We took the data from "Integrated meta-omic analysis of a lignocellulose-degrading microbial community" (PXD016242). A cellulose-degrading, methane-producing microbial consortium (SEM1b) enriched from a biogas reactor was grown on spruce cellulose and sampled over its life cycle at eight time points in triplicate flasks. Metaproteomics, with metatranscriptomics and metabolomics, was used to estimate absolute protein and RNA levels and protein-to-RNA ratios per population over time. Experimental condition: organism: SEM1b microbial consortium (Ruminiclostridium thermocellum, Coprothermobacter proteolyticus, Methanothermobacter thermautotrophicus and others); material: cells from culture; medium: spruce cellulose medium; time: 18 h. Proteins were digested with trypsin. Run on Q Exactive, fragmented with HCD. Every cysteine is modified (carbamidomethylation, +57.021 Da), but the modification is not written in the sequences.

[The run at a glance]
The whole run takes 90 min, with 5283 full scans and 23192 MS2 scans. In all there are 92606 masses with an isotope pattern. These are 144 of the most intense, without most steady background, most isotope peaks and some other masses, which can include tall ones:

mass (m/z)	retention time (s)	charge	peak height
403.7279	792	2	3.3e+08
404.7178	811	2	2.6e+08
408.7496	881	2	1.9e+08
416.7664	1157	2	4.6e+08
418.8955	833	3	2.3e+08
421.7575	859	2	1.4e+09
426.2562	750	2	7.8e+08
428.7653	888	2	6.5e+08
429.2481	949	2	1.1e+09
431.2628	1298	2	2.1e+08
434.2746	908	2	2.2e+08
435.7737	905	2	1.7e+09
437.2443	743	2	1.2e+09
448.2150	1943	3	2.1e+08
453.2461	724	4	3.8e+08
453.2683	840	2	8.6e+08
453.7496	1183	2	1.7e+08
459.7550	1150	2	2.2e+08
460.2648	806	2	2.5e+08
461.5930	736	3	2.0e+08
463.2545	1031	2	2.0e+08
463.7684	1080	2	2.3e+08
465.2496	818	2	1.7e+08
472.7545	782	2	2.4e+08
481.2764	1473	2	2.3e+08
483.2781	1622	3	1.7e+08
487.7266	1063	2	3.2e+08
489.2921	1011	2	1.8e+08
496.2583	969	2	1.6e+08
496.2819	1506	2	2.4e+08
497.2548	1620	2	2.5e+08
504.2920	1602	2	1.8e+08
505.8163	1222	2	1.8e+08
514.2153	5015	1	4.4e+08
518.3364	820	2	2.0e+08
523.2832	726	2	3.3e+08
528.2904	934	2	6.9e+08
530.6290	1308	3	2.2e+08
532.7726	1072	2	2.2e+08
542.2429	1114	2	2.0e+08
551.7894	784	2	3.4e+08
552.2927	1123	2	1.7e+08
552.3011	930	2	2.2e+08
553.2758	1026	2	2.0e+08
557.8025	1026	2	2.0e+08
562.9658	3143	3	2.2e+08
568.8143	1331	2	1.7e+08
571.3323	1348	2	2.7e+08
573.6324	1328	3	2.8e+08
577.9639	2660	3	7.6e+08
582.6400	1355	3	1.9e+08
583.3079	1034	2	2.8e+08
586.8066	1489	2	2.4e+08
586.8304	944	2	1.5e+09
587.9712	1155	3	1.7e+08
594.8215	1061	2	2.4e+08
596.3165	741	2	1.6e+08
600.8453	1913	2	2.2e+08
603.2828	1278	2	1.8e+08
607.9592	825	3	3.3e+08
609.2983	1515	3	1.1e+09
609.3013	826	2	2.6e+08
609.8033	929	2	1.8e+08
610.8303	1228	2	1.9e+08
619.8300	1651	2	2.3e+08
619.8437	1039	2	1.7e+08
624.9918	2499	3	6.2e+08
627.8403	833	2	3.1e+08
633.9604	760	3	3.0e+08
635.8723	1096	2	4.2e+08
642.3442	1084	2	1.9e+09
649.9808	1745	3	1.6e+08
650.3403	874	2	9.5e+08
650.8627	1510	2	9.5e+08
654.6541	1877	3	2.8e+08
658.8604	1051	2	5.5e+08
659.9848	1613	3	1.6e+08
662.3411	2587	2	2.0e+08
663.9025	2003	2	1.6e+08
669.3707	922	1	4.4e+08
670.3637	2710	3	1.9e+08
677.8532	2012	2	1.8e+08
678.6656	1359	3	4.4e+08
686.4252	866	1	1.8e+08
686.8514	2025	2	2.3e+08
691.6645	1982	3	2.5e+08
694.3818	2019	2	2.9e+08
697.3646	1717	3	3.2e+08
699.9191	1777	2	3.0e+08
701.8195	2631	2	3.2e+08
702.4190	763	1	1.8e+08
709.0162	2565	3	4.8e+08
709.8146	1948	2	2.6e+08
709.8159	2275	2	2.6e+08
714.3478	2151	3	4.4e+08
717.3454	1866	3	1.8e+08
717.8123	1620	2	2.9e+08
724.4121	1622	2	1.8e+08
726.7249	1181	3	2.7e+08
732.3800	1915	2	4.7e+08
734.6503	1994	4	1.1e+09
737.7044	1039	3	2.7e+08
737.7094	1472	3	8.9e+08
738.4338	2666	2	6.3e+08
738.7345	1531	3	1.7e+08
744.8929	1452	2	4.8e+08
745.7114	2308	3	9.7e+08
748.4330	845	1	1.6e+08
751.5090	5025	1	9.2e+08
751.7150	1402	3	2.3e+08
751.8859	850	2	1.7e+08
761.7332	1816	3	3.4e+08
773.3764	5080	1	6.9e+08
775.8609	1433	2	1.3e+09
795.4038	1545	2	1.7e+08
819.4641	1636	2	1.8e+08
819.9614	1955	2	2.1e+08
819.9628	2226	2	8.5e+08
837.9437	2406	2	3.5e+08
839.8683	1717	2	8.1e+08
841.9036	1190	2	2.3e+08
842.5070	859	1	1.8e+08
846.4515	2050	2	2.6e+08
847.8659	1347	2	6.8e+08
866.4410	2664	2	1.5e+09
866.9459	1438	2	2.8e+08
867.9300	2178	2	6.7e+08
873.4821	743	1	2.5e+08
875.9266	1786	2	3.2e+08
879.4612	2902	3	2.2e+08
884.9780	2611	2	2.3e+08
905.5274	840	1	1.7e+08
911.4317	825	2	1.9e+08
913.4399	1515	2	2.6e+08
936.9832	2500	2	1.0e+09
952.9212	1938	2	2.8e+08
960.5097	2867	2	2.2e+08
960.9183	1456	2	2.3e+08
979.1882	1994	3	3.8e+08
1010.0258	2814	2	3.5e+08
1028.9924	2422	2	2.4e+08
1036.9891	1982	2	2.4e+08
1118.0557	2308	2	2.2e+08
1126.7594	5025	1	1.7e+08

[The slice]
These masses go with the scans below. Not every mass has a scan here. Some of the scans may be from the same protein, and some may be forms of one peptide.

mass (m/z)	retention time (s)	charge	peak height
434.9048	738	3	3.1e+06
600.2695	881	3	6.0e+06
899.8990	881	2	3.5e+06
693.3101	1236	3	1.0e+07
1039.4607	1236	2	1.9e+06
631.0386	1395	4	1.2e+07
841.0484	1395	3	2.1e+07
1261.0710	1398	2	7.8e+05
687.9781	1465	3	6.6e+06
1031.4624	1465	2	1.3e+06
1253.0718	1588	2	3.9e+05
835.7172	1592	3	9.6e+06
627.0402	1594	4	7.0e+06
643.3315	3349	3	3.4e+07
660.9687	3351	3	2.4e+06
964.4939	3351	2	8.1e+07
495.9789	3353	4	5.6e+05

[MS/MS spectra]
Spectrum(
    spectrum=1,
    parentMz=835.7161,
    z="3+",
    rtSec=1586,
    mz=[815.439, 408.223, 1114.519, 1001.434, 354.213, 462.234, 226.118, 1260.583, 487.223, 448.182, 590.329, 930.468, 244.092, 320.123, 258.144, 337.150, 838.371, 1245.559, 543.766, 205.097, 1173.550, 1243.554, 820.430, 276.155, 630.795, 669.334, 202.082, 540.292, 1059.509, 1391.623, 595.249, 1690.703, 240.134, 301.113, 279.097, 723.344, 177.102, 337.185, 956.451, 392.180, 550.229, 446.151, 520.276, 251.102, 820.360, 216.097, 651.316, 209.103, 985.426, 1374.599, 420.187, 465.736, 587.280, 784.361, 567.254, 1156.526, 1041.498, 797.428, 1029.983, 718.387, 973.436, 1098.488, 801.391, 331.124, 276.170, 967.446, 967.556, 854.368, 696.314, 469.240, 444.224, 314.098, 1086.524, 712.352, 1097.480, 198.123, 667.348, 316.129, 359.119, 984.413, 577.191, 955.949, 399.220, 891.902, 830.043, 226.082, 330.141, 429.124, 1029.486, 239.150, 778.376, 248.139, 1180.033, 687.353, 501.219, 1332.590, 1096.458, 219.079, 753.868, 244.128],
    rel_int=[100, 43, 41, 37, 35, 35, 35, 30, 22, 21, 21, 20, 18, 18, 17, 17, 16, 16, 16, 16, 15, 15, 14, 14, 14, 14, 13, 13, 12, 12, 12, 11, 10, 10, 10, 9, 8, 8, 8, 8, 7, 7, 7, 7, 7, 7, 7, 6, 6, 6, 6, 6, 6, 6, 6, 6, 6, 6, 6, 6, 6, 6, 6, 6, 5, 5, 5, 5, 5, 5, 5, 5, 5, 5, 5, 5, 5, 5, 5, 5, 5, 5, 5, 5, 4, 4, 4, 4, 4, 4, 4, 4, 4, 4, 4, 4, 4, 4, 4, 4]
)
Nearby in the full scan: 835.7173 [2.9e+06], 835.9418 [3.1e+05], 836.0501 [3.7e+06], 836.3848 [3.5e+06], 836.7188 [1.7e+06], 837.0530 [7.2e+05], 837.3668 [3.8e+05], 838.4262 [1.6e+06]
Identified fragments: {"a2": 177.10, "PQ-28 internal": 198.12, "SN internal": 202.08, "b2": 205.10, "DQ-28 internal": 216.10, "MS internal": 219.08, "PQ internal": 226.12, "DQ internal": 244.09, "KD internal": 244.13, "DY-28 internal": 251.10, "y2-18": 258.14, "y2": 276.16, "FK internal": 276.17, "DY internal": 279.10, "GDQ internal": 301.11, "WE internal": 316.13, "b3": 320.12, "SNE internal": 331.12, "PQK internal": 354.21, "NED internal": 359.12, "DYL internal": 392.18, "y6-18(2+)": 399.22, "y6(2+)": 408.22, "a4": 420.19, "y3-18": 444.22, "SNED internal": 446.15, "b4": 448.18, "y3": 462.23, "y7(2+)": 465.74, "DPQK internal": 469.24, "b8(2+)": 501.22, "KDYL internal": 520.28, "PQKW internal": 540.29, "a5": 567.25, "y9(2+)": 587.28, "y4": 590.33, "b5": 595.25, "y10(2+)": 630.80, "PQKWE internal": 669.33, "y11(2+)": 696.31, "y5": 718.39, "b6": 723.34, "y6-18": 797.43, "y6": 815.44, "b7-18": 820.36, "prec-17(3+)": 830.04, "b7": 838.37, "y14(2+)": 891.90, "y7": 930.47, "y15(2+)": 955.95, "y15(2+)+i": 956.45, "a8": 973.44, "b8-17": 984.41, "b8": 1001.43, "y16(2+)": 1029.49, "y16(2+)+i": 1029.98, "y8-18": 1041.50, "y8": 1059.51, "a9": 1086.52, "b9": 1114.52, "y9-17": 1156.53, "y9": 1173.55, "y10-17": 1243.55, "b10": 1245.56, "y10": 1260.58, "b11": 1332.59, "y11-17": 1374.60, "y11": 1391.62, "b14": 1690.70}
Interpretation: FGDQFKDYLMSNEDPQKWEK (0.99)

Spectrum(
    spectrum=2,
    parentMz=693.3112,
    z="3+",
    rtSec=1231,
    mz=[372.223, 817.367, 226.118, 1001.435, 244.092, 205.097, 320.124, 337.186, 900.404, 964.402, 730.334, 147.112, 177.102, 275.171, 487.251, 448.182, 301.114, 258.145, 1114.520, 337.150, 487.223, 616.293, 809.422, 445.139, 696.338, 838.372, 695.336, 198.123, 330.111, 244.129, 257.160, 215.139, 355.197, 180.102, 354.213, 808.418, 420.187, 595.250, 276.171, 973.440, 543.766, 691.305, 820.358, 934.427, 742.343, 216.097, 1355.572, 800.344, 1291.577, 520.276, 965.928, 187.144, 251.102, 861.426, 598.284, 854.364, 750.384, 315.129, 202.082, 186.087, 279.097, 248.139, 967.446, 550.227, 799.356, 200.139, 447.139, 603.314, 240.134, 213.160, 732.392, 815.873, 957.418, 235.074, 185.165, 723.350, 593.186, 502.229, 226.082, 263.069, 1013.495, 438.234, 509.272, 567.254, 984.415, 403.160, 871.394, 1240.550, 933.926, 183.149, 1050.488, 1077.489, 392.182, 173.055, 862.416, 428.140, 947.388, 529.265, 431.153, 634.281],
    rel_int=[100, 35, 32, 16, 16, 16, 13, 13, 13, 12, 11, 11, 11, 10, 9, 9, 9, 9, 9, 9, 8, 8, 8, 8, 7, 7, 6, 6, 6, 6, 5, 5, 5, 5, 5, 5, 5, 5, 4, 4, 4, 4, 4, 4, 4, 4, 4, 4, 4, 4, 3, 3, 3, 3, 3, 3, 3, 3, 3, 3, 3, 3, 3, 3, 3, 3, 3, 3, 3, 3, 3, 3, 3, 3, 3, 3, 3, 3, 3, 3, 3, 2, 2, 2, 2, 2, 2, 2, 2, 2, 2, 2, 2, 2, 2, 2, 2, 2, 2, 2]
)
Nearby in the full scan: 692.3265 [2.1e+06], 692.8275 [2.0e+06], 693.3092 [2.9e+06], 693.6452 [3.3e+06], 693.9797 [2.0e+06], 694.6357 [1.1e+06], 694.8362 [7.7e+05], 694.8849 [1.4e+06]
Relative to scan 1, this peptide measures about 427.21 Da lighter. Shared peaks include that scan's b2, b3, b4, b5, b6, b7, b8 and b9. Moved by the same mass, divided by the ion's charge: that scan's y11 to 964.40 (y8 here), y15(2+) to 742.34 (y12(2+) here), y16(2+) to 815.87 (y13(2+) here).
Identified fragments: {"y1": 147.11, "GD internal": 173.06, "a2": 177.10, "PQ-28 internal": 198.12, "SN internal": 202.08, "b2": 205.10, "DQ-28 internal": 216.10, "PQ internal": 226.12, "M[Oxidation]S internal": 235.07, "DQ internal": 244.09, "y4(2+)": 244.13, "DY-28 internal": 251.10, "y2-18": 257.16, "y2-17": 258.15, "y2": 275.17, "FK internal": 276.17, "DY internal": 279.10, "GDQ internal": 301.11, "b3": 320.12, "y3-18": 354.21, "y3-17": 355.20, "y3": 372.22, "DYL internal": 392.18, "a4": 420.19, "b4-17": 431.15, "b4": 448.18, "y4": 487.25, "KDYL internal": 520.28, "a5": 567.25, "b5": 595.25, "y5-18": 598.28, "y5": 616.29, "b6": 723.35, "y6": 730.33, "y12(2+)": 742.34, "y7-18": 799.36, "y7-17": 800.34, "y13(2+)": 815.87, "y7": 817.37, "b7-18": 820.36, "b7": 838.37, "y14-17(2+)": 871.39, "y8-64": 900.40, "y16-64(2+)": 933.93, "y16-64(2+)+i": 934.43, "y8": 964.40, "y16(2+)": 965.93, "a8": 973.44, "b8-17": 984.42, "b8": 1001.44, "y9-64": 1013.50, "y9": 1077.49, "b9": 1114.52, "y10": 1240.55, "y11-64": 1291.58, "y11": 1355.57}
Interpretation: FGDQFKDYLM[Oxidation]SNEDPQK (0.99)

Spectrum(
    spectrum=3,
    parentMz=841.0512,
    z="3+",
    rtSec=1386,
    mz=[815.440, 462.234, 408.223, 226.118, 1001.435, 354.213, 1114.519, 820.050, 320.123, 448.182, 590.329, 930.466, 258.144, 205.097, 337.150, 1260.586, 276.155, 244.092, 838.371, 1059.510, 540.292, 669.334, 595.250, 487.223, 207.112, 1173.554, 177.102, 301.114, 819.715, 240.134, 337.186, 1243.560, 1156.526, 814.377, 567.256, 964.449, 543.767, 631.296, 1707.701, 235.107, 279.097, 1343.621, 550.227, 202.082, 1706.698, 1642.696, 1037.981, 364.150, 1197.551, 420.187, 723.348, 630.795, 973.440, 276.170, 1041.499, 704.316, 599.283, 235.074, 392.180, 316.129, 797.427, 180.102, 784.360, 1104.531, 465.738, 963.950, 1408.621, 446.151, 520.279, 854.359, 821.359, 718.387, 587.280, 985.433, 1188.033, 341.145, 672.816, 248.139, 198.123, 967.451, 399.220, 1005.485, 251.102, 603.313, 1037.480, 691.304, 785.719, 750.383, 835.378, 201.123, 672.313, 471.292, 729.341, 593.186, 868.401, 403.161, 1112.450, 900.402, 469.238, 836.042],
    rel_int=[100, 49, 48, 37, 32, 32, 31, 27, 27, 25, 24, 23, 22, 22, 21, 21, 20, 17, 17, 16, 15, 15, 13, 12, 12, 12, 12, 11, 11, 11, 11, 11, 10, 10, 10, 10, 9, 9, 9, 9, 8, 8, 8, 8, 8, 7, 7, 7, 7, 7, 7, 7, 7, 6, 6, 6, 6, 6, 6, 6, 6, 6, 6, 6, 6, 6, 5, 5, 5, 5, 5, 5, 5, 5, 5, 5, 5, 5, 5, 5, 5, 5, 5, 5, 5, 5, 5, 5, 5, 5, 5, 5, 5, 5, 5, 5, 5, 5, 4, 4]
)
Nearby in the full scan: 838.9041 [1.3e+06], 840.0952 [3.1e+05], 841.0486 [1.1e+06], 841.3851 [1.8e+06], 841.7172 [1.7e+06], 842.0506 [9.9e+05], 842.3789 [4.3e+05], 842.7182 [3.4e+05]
Relative to scan 1, the neutral mass is about 16.01 Da heavier. The peaks in common include that scan's y6(2+), y7, y7(2+), y8, y9, y9(2+), y10 and y10(2+). Moved by the same mass, divided by the ion's charge: that scan's b14 to 1706.70, y11(2+) to 704.32, y15(2+) to 963.95, y16(2+) to 1037.48.
Identified fragments: {"a2": 177.10, "PQ-28 internal": 198.12, "SN internal": 202.08, "b2": 205.10, "PQ internal": 226.12, "M[Oxidation]S internal": 235.07, "DQ internal": 244.09, "DY-28 internal": 251.10, "y2-18": 258.14, "y2": 276.16, "FK internal": 276.17, "DY internal": 279.10, "GDQ internal": 301.11, "WE internal": 316.13, "b3": 320.12, "DPQ internal": 341.15, "PQK internal": 354.21, "DYL internal": 392.18, "y6-18(2+)": 399.22, "y6(2+)": 408.22, "a4": 420.19, "SNED internal": 446.15, "b4": 448.18, "y3": 462.23, "y7(2+)": 465.74, "DPQK internal": 469.24, "KDYL internal": 520.28, "PQKW internal": 540.29, "a5": 567.26, "y9(2+)": 587.28, "y4": 590.33, "b5": 595.25, "y10(2+)": 630.80, "y10(2+)+i": 631.30, "PQKWE internal": 669.33, "y11-64(2+)": 672.31, "y11-64(2+)+i": 672.82, "y11(2+)": 704.32, "y5": 718.39, "b6": 723.35, "y6-18": 797.43, "y6": 815.44, "prec-64(3+)": 819.72, "prec-64(3+)+i": 820.05, "prec-17(3+)": 835.38, "b7": 838.37, "y7": 930.47, "y15(2+)": 963.95, "y15(2+)+i": 964.45, "a8": 973.44, "b8": 1001.44, "y16-64(2+)": 1005.49, "y16(2+)": 1037.48, "y16(2+)+i": 1037.98, "y8-18": 1041.50, "y8": 1059.51, "b9": 1114.52, "y9-17": 1156.53, "y9": 1173.55, "b10-64": 1197.55, "y10": 1260.59, "y11-64": 1343.62, "b14-64": 1642.70, "b14": 1706.70, "b14+i": 1707.70}
Interpretation: FGDQFKDYLM[Oxidation]SNEDPQKWEK (0.99)

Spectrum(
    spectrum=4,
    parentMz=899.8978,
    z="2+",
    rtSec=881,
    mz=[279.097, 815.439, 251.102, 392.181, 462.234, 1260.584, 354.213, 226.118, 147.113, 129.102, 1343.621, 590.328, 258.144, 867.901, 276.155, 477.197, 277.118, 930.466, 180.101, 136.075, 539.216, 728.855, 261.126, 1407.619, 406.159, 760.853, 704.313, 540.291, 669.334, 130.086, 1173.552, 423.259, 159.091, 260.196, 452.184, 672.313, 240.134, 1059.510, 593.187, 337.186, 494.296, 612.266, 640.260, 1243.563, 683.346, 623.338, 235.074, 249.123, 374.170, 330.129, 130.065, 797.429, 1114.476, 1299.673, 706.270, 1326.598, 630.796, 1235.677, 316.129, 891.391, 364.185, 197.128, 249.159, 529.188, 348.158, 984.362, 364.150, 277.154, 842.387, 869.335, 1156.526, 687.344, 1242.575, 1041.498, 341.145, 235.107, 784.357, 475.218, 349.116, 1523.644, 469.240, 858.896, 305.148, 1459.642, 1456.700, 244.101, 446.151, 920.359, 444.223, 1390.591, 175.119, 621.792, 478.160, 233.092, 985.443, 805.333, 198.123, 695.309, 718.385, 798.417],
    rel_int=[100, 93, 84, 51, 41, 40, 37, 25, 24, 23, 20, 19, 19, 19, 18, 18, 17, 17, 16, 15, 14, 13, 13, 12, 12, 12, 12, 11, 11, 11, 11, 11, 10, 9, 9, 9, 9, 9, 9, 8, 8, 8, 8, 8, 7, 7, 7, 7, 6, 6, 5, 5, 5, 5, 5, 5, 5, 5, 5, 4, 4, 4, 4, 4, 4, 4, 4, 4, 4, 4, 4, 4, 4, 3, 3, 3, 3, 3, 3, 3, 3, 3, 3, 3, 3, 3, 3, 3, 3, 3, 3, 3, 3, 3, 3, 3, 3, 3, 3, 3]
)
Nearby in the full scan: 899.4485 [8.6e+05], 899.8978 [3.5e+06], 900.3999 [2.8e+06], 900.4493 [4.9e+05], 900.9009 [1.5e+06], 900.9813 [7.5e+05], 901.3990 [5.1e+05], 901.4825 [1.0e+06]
Relative to scan 3, this peptide measures about 722.35 Da lighter. Recurring here: that scan's y5, y6, y7, y8, y9, y10, y10(2+) and y11(2+). Shifted by that mass: that scan's b14 to 984.36 (b8 here).
Identified fragments: {"y1-18": 129.10, "y1-17": 130.09, "imm. Y": 136.08, "y1": 147.11, "imm. W": 159.09, "PQ-28 internal": 198.12, "PQ internal": 226.12, "M[Oxidation]S internal": 235.07, "YL-28 internal": 249.16, "a2": 251.10, "y2-18": 258.14, "LM[Oxidation] internal": 261.13, "y2": 276.16, "YL internal": 277.15, "b2": 279.10, "WE internal": 316.13, "DPQ internal": 341.15, "LM[Oxidation]S internal": 348.16, "M[Oxidation]SN internal": 349.12, "PQK internal": 354.21, "a3": 364.19, "b3-18": 374.17, "b3": 392.18, "y3-18": 444.22, "SNED internal": 446.15, "y3": 462.23, "DPQK internal": 469.24, "b4-64": 475.22, "M[Oxidation]SNE internal": 478.16, "b4": 539.22, "PQKW internal": 540.29, "y4": 590.33, "y10-18(2+)": 621.79, "y10(2+)": 630.80, "PQKWE internal": 669.33, "y11-64(2+)": 672.31, "y11-18(2+)": 695.31, "y11(2+)": 704.31, "y5": 718.39, "y12-64(2+)": 728.86, "y12(2+)": 760.85, "y6-18": 797.43, "y6-17": 798.42, "b7-64": 805.33, "y6": 815.44, "y13(2+)": 842.39, "prec-64(2+)": 867.90, "b7": 869.34, "prec-17(2+)": 891.39, "b8-64": 920.36, "y7": 930.47, "b8": 984.36, "y8-18": 1041.50, "y8": 1059.51, "y9-17": 1156.53, "y9": 1173.55, "y10-18": 1242.58, "y10-17": 1243.56, "y10": 1260.58, "y11-64": 1343.62, "y11-17": 1390.59, "y11": 1407.62, "y12-64": 1456.70, "b12-64": 1459.64, "b12": 1523.64}
Interpretation: DYLM[Oxidation]SNEDPQKWEK (0.99)

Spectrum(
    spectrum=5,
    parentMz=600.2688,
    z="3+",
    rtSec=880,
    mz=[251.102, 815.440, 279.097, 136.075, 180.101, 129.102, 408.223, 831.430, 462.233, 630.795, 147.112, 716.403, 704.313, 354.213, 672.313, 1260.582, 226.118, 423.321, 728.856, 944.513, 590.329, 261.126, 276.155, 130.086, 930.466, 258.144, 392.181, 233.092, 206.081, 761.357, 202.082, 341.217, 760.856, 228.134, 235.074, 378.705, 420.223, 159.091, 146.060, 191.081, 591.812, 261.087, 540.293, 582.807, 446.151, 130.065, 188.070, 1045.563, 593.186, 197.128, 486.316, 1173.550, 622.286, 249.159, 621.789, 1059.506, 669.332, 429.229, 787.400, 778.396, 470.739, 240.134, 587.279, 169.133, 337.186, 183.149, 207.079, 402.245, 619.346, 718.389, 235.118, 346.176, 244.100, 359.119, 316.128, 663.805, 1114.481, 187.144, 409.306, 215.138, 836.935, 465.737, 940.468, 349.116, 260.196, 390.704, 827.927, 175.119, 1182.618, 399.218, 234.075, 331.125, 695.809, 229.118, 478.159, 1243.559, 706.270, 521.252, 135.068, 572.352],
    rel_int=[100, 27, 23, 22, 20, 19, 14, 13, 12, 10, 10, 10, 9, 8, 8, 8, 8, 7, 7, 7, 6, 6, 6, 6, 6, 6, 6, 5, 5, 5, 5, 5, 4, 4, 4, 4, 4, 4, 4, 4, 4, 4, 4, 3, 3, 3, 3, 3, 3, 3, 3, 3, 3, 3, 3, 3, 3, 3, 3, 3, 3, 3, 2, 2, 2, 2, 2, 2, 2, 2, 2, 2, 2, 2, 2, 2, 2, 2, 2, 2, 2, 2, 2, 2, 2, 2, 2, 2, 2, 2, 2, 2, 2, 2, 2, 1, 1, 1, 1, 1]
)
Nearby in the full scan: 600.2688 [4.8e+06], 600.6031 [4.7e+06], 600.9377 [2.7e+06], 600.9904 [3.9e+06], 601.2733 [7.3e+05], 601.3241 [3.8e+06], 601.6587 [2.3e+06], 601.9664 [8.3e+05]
The same neutral mass as scan 4, at another charge and at about the same time. The peaks in common include scan 4's y6, y7, y8, y9, y10, y10(2+), y11(2+) and y12(2+).
Identified fragments: {"y1-18": 129.10, "y1-17": 130.09, "imm. Y": 136.08, "y1": 147.11, "imm. W": 159.09, "SN internal": 202.08, "M[Oxidation]S-28 internal": 207.08, "PQ internal": 226.12, "M[Oxidation]S internal": 235.07, "a2": 251.10, "y2-18": 258.14, "b2-18": 261.09, "LM[Oxidation] internal": 261.13, "y2": 276.16, "b2": 279.10, "WE internal": 316.13, "SNE internal": 331.13, "M[Oxidation]SN internal": 349.12, "PQK internal": 354.21, "NED internal": 359.12, "b3": 392.18, "y6-18(2+)": 399.22, "y6(2+)": 408.22, "SNED internal": 446.15, "y3": 462.23, "y7(2+)": 465.74, "M[Oxidation]SNE internal": 478.16, "y8-18(2+)": 521.25, "PQKW internal": 540.29, "y9(2+)": 587.28, "y4": 590.33, "y10-18(2+)": 621.79, "y10-17(2+)": 622.29, "y10(2+)": 630.80, "PQKWE internal": 669.33, "y11-64(2+)": 672.31, "y11(2+)": 704.31, "y5": 718.39, "y12-64(2+)": 728.86, "y12(2+)": 760.86, "y12(2+)+i": 761.36, "y6": 815.44, "y7": 930.47, "y8": 1059.51, "y9": 1173.55, "y10-17": 1243.56, "y10": 1260.58}
Interpretation: DYLM[Oxidation]SNEDPQKWEK (0.99)

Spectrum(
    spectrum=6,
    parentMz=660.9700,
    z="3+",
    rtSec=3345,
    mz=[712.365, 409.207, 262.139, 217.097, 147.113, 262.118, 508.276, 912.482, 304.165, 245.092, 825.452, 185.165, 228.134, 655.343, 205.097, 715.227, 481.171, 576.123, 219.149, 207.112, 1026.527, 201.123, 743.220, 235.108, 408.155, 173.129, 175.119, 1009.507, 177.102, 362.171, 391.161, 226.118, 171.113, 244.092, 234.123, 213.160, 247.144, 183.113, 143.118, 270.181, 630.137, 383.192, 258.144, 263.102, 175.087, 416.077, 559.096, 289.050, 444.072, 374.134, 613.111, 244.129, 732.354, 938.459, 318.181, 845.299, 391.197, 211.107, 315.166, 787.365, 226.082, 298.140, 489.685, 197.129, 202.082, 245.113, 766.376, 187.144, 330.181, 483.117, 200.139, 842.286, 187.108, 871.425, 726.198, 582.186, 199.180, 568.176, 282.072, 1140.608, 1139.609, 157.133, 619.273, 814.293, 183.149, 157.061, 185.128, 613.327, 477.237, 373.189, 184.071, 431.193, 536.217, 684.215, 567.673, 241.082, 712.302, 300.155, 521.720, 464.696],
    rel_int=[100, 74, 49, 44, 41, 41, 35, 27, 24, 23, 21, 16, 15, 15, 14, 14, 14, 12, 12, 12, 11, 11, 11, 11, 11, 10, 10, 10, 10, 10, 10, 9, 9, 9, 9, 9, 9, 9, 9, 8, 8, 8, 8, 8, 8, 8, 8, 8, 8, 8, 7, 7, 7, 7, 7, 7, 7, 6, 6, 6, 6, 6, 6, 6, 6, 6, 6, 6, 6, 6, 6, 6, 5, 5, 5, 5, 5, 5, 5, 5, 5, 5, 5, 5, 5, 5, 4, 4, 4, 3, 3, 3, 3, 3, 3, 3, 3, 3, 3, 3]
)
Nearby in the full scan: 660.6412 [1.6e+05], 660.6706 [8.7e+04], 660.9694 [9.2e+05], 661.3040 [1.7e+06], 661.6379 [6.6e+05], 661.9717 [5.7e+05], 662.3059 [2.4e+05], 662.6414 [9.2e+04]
Identified fragments: {"GL-28 internal": 143.12, "y1": 147.11, "GL internal": 171.11, "SL-28 internal": 173.13, "GF-28 internal": 177.10, "SL-18 internal": 183.11, "NS-18 internal": 184.07, "LV-28 internal": 185.17, "LN-28 internal": 200.14, "SL internal": 201.12, "NS internal": 202.08, "GF internal": 205.10, "LV internal": 213.16, "FV-28 internal": 219.15, "NE-18 internal": 226.08, "LN internal": 228.13, "a2": 234.12, "FD-28 internal": 235.11, "NE internal": 244.09, "y2-18": 244.13, "b2-17": 245.09, "y2-17": 245.11, "FV internal": 247.14, "SLG internal": 258.14, "b2": 262.12, "y2": 262.14, "FD internal": 263.10, "GLV internal": 270.18, "GFV internal": 304.17, "LNS internal": 315.17, "LGF internal": 318.18, "VFD internal": 362.17, "b3-17": 374.13, "b3": 391.16, "y3-18": 391.20, "y3": 409.21, "y4": 508.28, "b5-17": 613.11, "b5": 630.14, "y5": 655.34, "y6": 712.37, "a6": 715.23, "b6-17": 726.20, "b6": 743.22, "y14-17(2+)": 787.37, "a7": 814.29, "y7": 825.45, "b7": 842.29, "y8": 912.48, "y9-17": 1009.51, "y9": 1026.53, "y10": 1139.61, "y10+i": 1140.61}
Interpretation: FNEEGLVLNSLGFVFDK, carrying an iron(III) ion in place of three protons (+52.911 Da) at an undetermined site (0.90)

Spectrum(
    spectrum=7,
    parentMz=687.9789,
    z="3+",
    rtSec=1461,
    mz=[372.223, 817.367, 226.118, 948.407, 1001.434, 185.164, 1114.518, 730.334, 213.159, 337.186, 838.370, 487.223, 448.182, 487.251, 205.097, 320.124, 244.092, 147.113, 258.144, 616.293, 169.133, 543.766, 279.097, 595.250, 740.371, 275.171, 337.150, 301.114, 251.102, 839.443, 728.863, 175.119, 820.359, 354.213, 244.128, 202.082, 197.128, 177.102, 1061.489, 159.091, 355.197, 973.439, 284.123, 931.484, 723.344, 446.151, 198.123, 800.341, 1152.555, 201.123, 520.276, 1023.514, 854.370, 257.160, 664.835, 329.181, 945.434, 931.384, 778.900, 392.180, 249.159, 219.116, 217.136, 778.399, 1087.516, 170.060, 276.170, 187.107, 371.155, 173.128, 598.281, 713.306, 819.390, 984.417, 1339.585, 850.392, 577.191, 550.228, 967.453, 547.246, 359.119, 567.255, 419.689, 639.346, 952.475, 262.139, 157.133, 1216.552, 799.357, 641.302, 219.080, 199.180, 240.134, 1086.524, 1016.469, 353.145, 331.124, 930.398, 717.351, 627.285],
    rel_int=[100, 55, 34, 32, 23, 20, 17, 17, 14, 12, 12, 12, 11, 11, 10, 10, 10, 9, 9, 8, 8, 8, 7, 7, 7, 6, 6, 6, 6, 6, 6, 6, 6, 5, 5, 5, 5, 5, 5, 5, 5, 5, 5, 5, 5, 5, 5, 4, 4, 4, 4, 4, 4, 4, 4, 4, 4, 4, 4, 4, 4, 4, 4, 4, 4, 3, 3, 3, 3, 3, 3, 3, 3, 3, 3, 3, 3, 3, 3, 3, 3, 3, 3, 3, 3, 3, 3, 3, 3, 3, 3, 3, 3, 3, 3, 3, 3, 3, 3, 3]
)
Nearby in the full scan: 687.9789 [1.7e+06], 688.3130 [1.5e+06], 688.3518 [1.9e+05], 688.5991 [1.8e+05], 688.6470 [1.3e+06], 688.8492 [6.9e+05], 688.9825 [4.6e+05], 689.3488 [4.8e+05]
Against scan 2, this peptide measures about 16.00 Da lighter. Recurring here: that scan's y1, y2, y3, y4, y4(2+), y5, y6 and y7. Moved by the same mass: scan 2's y8 to 948.41, y9 to 1061.49, y11 to 1339.59.
Identified fragments: {"y1": 147.11, "a2": 177.10, "PQ-28 internal": 198.12, "SN internal": 202.08, "b2": 205.10, "MS internal": 219.08, "PQ internal": 226.12, "DQ internal": 244.09, "y4(2+)": 244.13, "DY-28 internal": 251.10, "y2-18": 257.16, "y2-17": 258.14, "y2": 275.17, "FK internal": 276.17, "DY internal": 279.10, "GDQ internal": 301.11, "b3": 320.12, "SNE internal": 331.12, "y3-18": 354.21, "y3-17": 355.20, "NED internal": 359.12, "y3": 372.22, "DYL internal": 392.18, "b7(2+)": 419.69, "SNED internal": 446.15, "b4": 448.18, "y4": 487.25, "KDYL internal": 520.28, "a5": 567.26, "b5": 595.25, "y5-18": 598.28, "y5": 616.29, "y6-17": 713.31, "b6": 723.34, "y6": 730.33, "y7-18": 799.36, "y7-17": 800.34, "y7": 817.37, "b7-18": 820.36, "b7": 838.37, "y8-18": 930.40, "y8-17": 931.38, "y8": 948.41, "a8": 973.44, "b8": 1001.43, "y9": 1061.49, "a9": 1086.52, "b9": 1114.52, "y11": 1339.59}
Interpretation: FGDQFKDYLMSNEDPQK (0.99)

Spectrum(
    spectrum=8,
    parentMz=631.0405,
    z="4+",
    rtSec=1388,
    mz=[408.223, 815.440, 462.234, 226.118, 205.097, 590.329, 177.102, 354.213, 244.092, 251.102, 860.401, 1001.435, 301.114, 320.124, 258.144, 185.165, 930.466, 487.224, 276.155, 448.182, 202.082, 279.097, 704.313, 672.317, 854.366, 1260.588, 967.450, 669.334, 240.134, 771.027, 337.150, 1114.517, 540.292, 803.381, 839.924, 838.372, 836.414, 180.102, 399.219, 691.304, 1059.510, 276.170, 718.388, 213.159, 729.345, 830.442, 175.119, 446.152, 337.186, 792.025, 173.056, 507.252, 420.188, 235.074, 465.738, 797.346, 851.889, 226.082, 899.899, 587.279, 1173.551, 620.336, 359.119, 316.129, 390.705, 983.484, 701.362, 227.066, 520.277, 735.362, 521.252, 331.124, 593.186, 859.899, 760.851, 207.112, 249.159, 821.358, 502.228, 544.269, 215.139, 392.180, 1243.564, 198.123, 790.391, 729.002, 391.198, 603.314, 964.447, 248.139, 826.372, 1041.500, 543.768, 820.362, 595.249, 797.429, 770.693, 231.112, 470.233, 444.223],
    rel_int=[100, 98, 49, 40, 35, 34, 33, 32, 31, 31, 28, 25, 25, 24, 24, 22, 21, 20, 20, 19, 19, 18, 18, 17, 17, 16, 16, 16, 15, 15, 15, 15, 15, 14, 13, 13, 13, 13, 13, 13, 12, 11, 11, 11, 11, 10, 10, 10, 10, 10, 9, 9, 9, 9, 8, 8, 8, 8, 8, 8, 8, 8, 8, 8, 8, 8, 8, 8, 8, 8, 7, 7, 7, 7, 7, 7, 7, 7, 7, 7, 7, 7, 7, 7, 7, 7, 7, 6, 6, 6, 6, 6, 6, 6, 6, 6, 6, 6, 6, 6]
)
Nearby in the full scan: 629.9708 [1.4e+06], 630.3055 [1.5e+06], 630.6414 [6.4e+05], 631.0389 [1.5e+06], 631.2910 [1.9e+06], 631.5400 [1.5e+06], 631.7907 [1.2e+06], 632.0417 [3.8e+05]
Same neutral mass as scan 3, at another charge and at about the same time. Shared peaks include scan 3's y6(2+), y7, y7(2+), y8, y9, y9(2+), y10 and y11(2+).
Identified fragments: {"GD internal": 173.06, "a2": 177.10, "PQ-28 internal": 198.12, "SN internal": 202.08, "b2": 205.10, "PQ internal": 226.12, "M[Oxidation]S internal": 235.07, "y5(3+)": 240.13, "DQ internal": 244.09, "DY-28 internal": 251.10, "y2-18": 258.14, "y2": 276.16, "FK internal": 276.17, "DY internal": 279.10, "GDQ internal": 301.11, "WE internal": 316.13, "b3": 320.12, "SNE internal": 331.12, "PQK internal": 354.21, "NED internal": 359.12, "FKD internal": 391.20, "DYL internal": 392.18, "y6-18(2+)": 399.22, "y6(2+)": 408.22, "a4": 420.19, "y3-18": 444.22, "SNED internal": 446.15, "b4": 448.18, "y3": 462.23, "y7(2+)": 465.74, "KDYL internal": 520.28, "y8-18(2+)": 521.25, "PQKW internal": 540.29, "y9(2+)": 587.28, "y4": 590.33, "b5": 595.25, "PQKWE internal": 669.33, "y11-64(2+)": 672.32, "y5-17": 701.36, "y11(2+)": 704.31, "y5": 718.39, "y12(2+)": 760.85, "y19(3+)": 792.03, "y6-18": 797.43, "y6": 815.44, "b7-18": 820.36, "b7": 838.37, "y14(2+)": 899.90, "y7": 930.47, "b8": 1001.44, "y8-18": 1041.50, "y8": 1059.51, "b9": 1114.52, "y9": 1173.55, "y10": 1260.59}
Interpretation: FGDQFKDYLM[Oxidation]SNEDPQKWEK (0.99)

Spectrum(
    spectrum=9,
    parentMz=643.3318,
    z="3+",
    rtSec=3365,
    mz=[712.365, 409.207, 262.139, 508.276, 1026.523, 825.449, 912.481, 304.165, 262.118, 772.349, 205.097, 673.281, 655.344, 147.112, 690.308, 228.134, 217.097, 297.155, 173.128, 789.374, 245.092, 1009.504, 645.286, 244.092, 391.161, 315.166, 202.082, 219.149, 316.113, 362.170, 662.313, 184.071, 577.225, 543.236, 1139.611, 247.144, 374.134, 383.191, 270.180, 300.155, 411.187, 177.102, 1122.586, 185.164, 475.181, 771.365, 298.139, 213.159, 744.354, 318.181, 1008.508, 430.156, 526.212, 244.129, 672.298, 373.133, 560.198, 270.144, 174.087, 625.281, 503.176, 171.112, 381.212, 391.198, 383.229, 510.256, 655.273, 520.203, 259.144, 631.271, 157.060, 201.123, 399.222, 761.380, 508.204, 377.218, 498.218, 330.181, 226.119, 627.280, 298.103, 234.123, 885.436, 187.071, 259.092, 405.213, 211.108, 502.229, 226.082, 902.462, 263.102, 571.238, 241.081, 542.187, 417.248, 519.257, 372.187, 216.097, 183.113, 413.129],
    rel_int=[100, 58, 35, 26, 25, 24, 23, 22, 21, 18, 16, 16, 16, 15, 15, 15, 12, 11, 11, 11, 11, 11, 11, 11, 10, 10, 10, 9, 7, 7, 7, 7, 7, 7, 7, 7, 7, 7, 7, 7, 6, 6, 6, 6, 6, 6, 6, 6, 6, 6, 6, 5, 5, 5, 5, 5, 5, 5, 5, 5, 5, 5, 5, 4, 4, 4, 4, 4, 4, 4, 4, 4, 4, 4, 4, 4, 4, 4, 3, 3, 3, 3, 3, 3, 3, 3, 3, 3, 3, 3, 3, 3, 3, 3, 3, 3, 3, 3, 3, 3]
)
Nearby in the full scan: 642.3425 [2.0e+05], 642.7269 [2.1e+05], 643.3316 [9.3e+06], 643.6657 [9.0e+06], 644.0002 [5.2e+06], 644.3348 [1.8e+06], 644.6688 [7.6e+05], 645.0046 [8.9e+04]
Compared with scan 6, this peptide measures about 52.91 Da lighter. Recurring here: that scan's y3, y4, y5, y6, y7, y8, y9 and y10. Moved by the same mass: that scan's b5 to 577.23, b6 to 690.31, b7 to 789.37.
Identified fragments: {"y1": 147.11, "GL internal": 171.11, "SL-28 internal": 173.13, "NS-28 internal": 174.09, "GF-28 internal": 177.10, "SL-18 internal": 183.11, "NS-18 internal": 184.07, "LV-28 internal": 185.16, "EG internal": 187.07, "SL internal": 201.12, "NS internal": 202.08, "GF internal": 205.10, "LV internal": 213.16, "NE-28 internal": 216.10, "FV-28 internal": 219.15, "NE-18 internal": 226.08, "LN internal": 228.13, "a2": 234.12, "EE-18 internal": 241.08, "NE internal": 244.09, "y2-18": 244.13, "b2-17": 245.09, "FV internal": 247.14, "EE internal": 259.09, "b2": 262.12, "y2": 262.14, "FD internal": 263.10, "GLV internal": 270.18, "LNS-18 internal": 297.16, "EEG-18 internal": 298.10, "EGL internal": 300.16, "GFV internal": 304.17, "LNS internal": 315.17, "EEG internal": 316.11, "LGF internal": 318.18, "VFD internal": 362.17, "NSLG internal": 372.19, "NEE internal": 373.13, "b3-17": 374.13, "b3": 391.16, "y3-18": 391.20, "EGLV internal": 399.22, "SLGF internal": 405.21, "y3": 409.21, "LGFV internal": 417.25, "NEEG internal": 430.16, "b4-17": 503.18, "y4": 508.28, "b4": 520.20, "b5-17": 560.20, "b5": 577.23, "y5": 655.34, "a6": 662.31, "b6-18": 672.30, "b6-17": 673.28, "b6": 690.31, "y6": 712.37, "a7": 761.38, "b7-18": 771.37, "b7-17": 772.35, "b7": 789.37, "y7": 825.45, "b8-17": 885.44, "b8": 902.46, "y8": 912.48, "y9-18": 1008.51, "y9-17": 1009.50, "y9": 1026.52, "y10-17": 1122.59, "y10": 1139.61}
Interpretation: FNEEGLVLNSLGFVFDK (0.99)

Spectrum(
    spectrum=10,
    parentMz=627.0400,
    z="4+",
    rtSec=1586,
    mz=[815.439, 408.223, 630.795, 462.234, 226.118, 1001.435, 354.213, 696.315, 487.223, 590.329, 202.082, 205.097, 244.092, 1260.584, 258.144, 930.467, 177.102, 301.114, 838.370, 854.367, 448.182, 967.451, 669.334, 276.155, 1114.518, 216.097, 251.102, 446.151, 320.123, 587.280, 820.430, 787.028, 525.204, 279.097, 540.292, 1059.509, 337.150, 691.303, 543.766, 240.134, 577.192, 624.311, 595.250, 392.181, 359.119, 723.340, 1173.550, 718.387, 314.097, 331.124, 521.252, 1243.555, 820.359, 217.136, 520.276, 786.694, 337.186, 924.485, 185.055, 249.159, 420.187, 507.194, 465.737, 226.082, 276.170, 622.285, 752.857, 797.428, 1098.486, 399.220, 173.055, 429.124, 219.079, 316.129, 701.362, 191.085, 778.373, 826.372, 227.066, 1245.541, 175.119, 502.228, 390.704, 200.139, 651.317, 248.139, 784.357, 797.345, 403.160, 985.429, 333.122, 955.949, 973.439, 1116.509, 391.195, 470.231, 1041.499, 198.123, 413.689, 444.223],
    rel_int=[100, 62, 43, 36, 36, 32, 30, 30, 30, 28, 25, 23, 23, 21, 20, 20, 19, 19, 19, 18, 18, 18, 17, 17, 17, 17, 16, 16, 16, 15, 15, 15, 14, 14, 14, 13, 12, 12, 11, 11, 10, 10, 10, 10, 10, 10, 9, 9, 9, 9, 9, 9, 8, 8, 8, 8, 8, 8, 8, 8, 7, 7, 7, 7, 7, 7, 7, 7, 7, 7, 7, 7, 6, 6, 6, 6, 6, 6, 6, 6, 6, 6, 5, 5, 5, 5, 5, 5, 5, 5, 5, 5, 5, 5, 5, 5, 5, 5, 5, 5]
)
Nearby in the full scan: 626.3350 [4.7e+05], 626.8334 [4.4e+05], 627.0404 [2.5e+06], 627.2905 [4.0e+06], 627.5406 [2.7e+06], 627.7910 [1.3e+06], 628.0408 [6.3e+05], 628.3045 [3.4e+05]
Same neutral mass as scan 1, in a different charge state and at about the same time. Recurring here: scan 1's y7(2+), y8, y9, y9(2+), y10, y10(2+), y11(2+) and y15(2+).
Identified fragments: {"GD internal": 173.06, "a2": 177.10, "MS-28 internal": 191.09, "PQ-28 internal": 198.12, "SN internal": 202.08, "b2": 205.10, "DQ-28 internal": 216.10, "MS internal": 219.08, "PQ internal": 226.12, "y5(3+)": 240.13, "DQ internal": 244.09, "DY-28 internal": 251.10, "y2-18": 258.14, "y2": 276.16, "FK internal": 276.17, "DY internal": 279.10, "GDQ internal": 301.11, "WE internal": 316.13, "b3": 320.12, "SNE internal": 331.12, "MSN internal": 333.12, "PQK internal": 354.21, "NED internal": 359.12, "FKD internal": 391.20, "DYL internal": 392.18, "y6-18(2+)": 399.22, "y6(2+)": 408.22, "a4": 420.19, "y3-18": 444.22, "SNED internal": 446.15, "b4": 448.18, "y3": 462.23, "y7(2+)": 465.74, "KDYL internal": 520.28, "y8-18(2+)": 521.25, "PQKW internal": 540.29, "y9(2+)": 587.28, "y4": 590.33, "b5": 595.25, "y10-17(2+)": 622.29, "y10(2+)": 630.80, "PQKWE internal": 669.33, "y11(2+)": 696.32, "y5-17": 701.36, "y5": 718.39, "b6": 723.34, "y12(2+)": 752.86, "y19(3+)": 786.69, "y19(3+)+i": 787.03, "y6-18": 797.43, "y6": 815.44, "b7-18": 820.36, "b7": 838.37, "y7": 930.47, "y15(2+)": 955.95, "a8": 973.44, "b8": 1001.44, "y8-18": 1041.50, "y8": 1059.51, "b9": 1114.52, "y9": 1173.55, "y10-17": 1243.56, "y10": 1260.58}
Interpretation: FGDQFKDYLMSNEDPQKWEK (0.99)

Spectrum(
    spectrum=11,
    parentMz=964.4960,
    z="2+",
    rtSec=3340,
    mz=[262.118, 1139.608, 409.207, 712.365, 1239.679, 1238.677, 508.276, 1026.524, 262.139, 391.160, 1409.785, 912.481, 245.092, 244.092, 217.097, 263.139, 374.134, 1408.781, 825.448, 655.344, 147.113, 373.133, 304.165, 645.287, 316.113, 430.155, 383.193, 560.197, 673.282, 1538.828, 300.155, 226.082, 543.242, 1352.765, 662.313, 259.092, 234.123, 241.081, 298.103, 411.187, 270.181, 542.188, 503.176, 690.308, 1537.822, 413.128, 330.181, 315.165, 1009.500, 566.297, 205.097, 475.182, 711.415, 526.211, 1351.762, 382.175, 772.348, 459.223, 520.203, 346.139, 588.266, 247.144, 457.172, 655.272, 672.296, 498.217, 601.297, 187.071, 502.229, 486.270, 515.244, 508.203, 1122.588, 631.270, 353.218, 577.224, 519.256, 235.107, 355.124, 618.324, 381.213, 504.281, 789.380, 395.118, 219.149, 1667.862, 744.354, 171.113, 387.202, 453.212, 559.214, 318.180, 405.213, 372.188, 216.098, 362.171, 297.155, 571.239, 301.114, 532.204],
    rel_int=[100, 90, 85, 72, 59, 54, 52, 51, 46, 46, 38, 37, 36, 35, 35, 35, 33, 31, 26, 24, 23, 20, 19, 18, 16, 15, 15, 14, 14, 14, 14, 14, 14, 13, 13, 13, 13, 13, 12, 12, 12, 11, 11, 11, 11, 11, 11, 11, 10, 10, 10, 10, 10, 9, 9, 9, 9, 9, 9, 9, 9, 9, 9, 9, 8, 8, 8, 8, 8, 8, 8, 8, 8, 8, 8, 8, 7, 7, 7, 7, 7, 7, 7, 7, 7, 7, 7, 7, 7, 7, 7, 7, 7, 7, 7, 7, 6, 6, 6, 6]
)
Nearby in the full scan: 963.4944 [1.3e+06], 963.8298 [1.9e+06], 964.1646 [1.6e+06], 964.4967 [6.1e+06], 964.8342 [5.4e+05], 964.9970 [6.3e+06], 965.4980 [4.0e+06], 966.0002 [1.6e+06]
The same neutral mass as scan 9, at another charge and at about the same time. The peaks in common include that scan's y3, y4, y5, y6, y7, y8, y9 and y10.
Identified fragments: {"y1": 147.11, "GL internal": 171.11, "EG internal": 187.07, "GF internal": 205.10, "NE-28 internal": 216.10, "FV-28 internal": 219.15, "NE-18 internal": 226.08, "a2": 234.12, "EE-18 internal": 241.08, "NE internal": 244.09, "b2-17": 245.09, "FV internal": 247.14, "EE internal": 259.09, "b2": 262.12, "y2": 262.14, "GLV internal": 270.18, "LNS-18 internal": 297.16, "EEG-18 internal": 298.10, "EGL internal": 300.16, "GFV internal": 304.17, "LNS internal": 315.17, "EEG internal": 316.11, "LGF internal": 318.18, "NEE-18 internal": 355.12, "VFD internal": 362.17, "NSLG internal": 372.19, "NEE internal": 373.13, "b3-17": 374.13, "b3": 391.16, "SLGF internal": 405.21, "y3": 409.21, "NEEG internal": 430.16, "b4-17": 503.18, "y4": 508.28, "b4": 520.20, "b5-18": 559.21, "b5-17": 560.20, "b5": 577.22, "y5": 655.34, "a6": 662.31, "b6-18": 672.30, "b6-17": 673.28, "b6": 690.31, "y6": 712.37, "b7-17": 772.35, "b7": 789.38, "y7": 825.45, "y8": 912.48, "y9-17": 1009.50, "y9": 1026.52, "y10-17": 1122.59, "y10": 1139.61, "y11": 1238.68, "y11+i": 1239.68, "y12": 1351.76, "y12+i": 1352.77, "y13": 1408.78, "y13+i": 1409.79, "y14": 1537.82, "y14+i": 1538.83}
Interpretation: FNEEGLVLNSLGFVFDK (0.99)

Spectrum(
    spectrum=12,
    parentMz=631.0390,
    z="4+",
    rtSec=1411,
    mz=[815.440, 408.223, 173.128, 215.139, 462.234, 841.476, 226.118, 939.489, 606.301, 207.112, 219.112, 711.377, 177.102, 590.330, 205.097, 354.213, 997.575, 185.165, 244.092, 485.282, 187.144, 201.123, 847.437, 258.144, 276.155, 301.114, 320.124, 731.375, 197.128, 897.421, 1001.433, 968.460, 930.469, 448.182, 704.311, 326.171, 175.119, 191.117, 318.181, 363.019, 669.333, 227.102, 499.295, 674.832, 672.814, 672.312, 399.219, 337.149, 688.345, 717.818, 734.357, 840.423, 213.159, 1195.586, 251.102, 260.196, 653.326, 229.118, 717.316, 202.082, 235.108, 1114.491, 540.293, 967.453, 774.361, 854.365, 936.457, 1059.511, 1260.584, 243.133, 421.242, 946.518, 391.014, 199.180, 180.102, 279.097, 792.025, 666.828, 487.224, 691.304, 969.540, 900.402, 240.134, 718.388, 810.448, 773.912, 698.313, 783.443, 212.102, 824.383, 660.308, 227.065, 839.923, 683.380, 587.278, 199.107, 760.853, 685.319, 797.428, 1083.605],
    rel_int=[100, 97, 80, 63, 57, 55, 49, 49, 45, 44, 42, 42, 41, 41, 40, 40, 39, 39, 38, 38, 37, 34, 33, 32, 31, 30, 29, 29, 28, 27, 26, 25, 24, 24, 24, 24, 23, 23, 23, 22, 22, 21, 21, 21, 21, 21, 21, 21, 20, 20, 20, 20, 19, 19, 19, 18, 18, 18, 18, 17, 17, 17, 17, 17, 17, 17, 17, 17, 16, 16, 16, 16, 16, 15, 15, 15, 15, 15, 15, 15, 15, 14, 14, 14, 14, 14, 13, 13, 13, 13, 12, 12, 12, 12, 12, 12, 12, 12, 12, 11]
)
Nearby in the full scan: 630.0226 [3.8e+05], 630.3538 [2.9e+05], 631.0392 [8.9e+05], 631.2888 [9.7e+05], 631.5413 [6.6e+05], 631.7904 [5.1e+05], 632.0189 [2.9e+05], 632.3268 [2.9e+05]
Same neutral mass as scan 3, in a different charge state and at about the same time. Shared peaks include scan 3's y5, y6, y6(2+), y7, y8, y9(2+), y10 and y11(2+).
Identified fragments: {"a2": 177.10, "b2": 205.10, "y5(3+)": 240.13, "y2-18": 258.14, "y2": 276.16, "GDQ internal": 301.11, "b3": 320.12, "PQK internal": 354.21, "y6-18(2+)": 399.22, "y6(2+)": 408.22, "b4": 448.18, "y3": 462.23, "PQKW internal": 540.29, "y9(2+)": 587.28, "y4": 590.33, "PQKWE internal": 669.33, "y11-64(2+)": 672.31, "y11-64(2+)+i": 672.81, "y11(2+)": 704.31, "y5": 718.39, "y12(2+)": 760.85, "y19(3+)": 792.03, "y6-18": 797.43, "y6": 815.44, "y7": 930.47, "b8": 1001.43, "y8": 1059.51, "b18-18(2+)": 1114.49, "y10": 1260.58}
Interpretation: FGDQFKDYLM[Oxidation]SNEDPQKWEK (0.99)

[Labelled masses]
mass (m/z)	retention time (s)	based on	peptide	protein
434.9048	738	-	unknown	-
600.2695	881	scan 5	DYLM[Oxidation]SNEDPQKWEK	Extracellular solute-binding protein family 1 (L7VS50)
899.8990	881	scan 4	DYLM[Oxidation]SNEDPQKWEK	Extracellular solute-binding protein family 1 (L7VS50)
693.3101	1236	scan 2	FGDQFKDYLM[Oxidation]SNEDPQK	Extracellular solute-binding protein family 1 (L7VS50)
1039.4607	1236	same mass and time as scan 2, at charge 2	FGDQFKDYLM[Oxidation]SNEDPQK	Extracellular solute-binding protein family 1 (L7VS50)
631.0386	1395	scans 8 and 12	FGDQFKDYLM[Oxidation]SNEDPQKWEK	Extracellular solute-binding protein family 1 (L7VS50)
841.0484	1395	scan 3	FGDQFKDYLM[Oxidation]SNEDPQKWEK	Extracellular solute-binding protein family 1 (L7VS50)
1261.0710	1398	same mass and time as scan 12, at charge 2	FGDQFKDYLM[Oxidation]SNEDPQKWEK	Extracellular solute-binding protein family 1 (L7VS50)
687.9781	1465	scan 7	FGDQFKDYLMSNEDPQK	Extracellular solute-binding protein family 1 (L7VS50)
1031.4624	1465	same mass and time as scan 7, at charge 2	FGDQFKDYLMSNEDPQK	Extracellular solute-binding protein family 1 (L7VS50)
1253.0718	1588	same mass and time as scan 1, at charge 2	FGDQFKDYLMSNEDPQKWEK	Extracellular solute-binding protein family 1 (L7VS50)
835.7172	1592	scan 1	FGDQFKDYLMSNEDPQKWEK	Extracellular solute-binding protein family 1 (L7VS50)
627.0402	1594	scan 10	FGDQFKDYLMSNEDPQKWEK	Extracellular solute-binding protein family 1 (L7VS50)
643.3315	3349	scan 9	FNEEGLVLNSLGFVFDK	Extracellular solute-binding protein family 1 (L7VS50)
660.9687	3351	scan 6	FNEEGLVLNSLGFVFDK + an iron(III) ion in place of three protons (+52.911 Da) (site open)	Extracellular solute-binding protein family 1 (L7VS50)
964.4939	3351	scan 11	FNEEGLVLNSLGFVFDK	Extracellular solute-binding protein family 1 (L7VS50)
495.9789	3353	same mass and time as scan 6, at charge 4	FNEEGLVLNSLGFVFDK + an iron(III) ion in place of three protons (+52.911 Da) (site open)	Extracellular solute-binding protein family 1 (L7VS50)

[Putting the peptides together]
- Scans 1, 2, 3, 4, 5, 6, 7, 8, 9, 10, 11 and 12: 4 peptides of Extracellular solute-binding protein family 1 (Cst_c26520, L7VS50, Thermoclostridium stercorarium). These scans cover residues 405-424 and 428-444 of its 508 residues.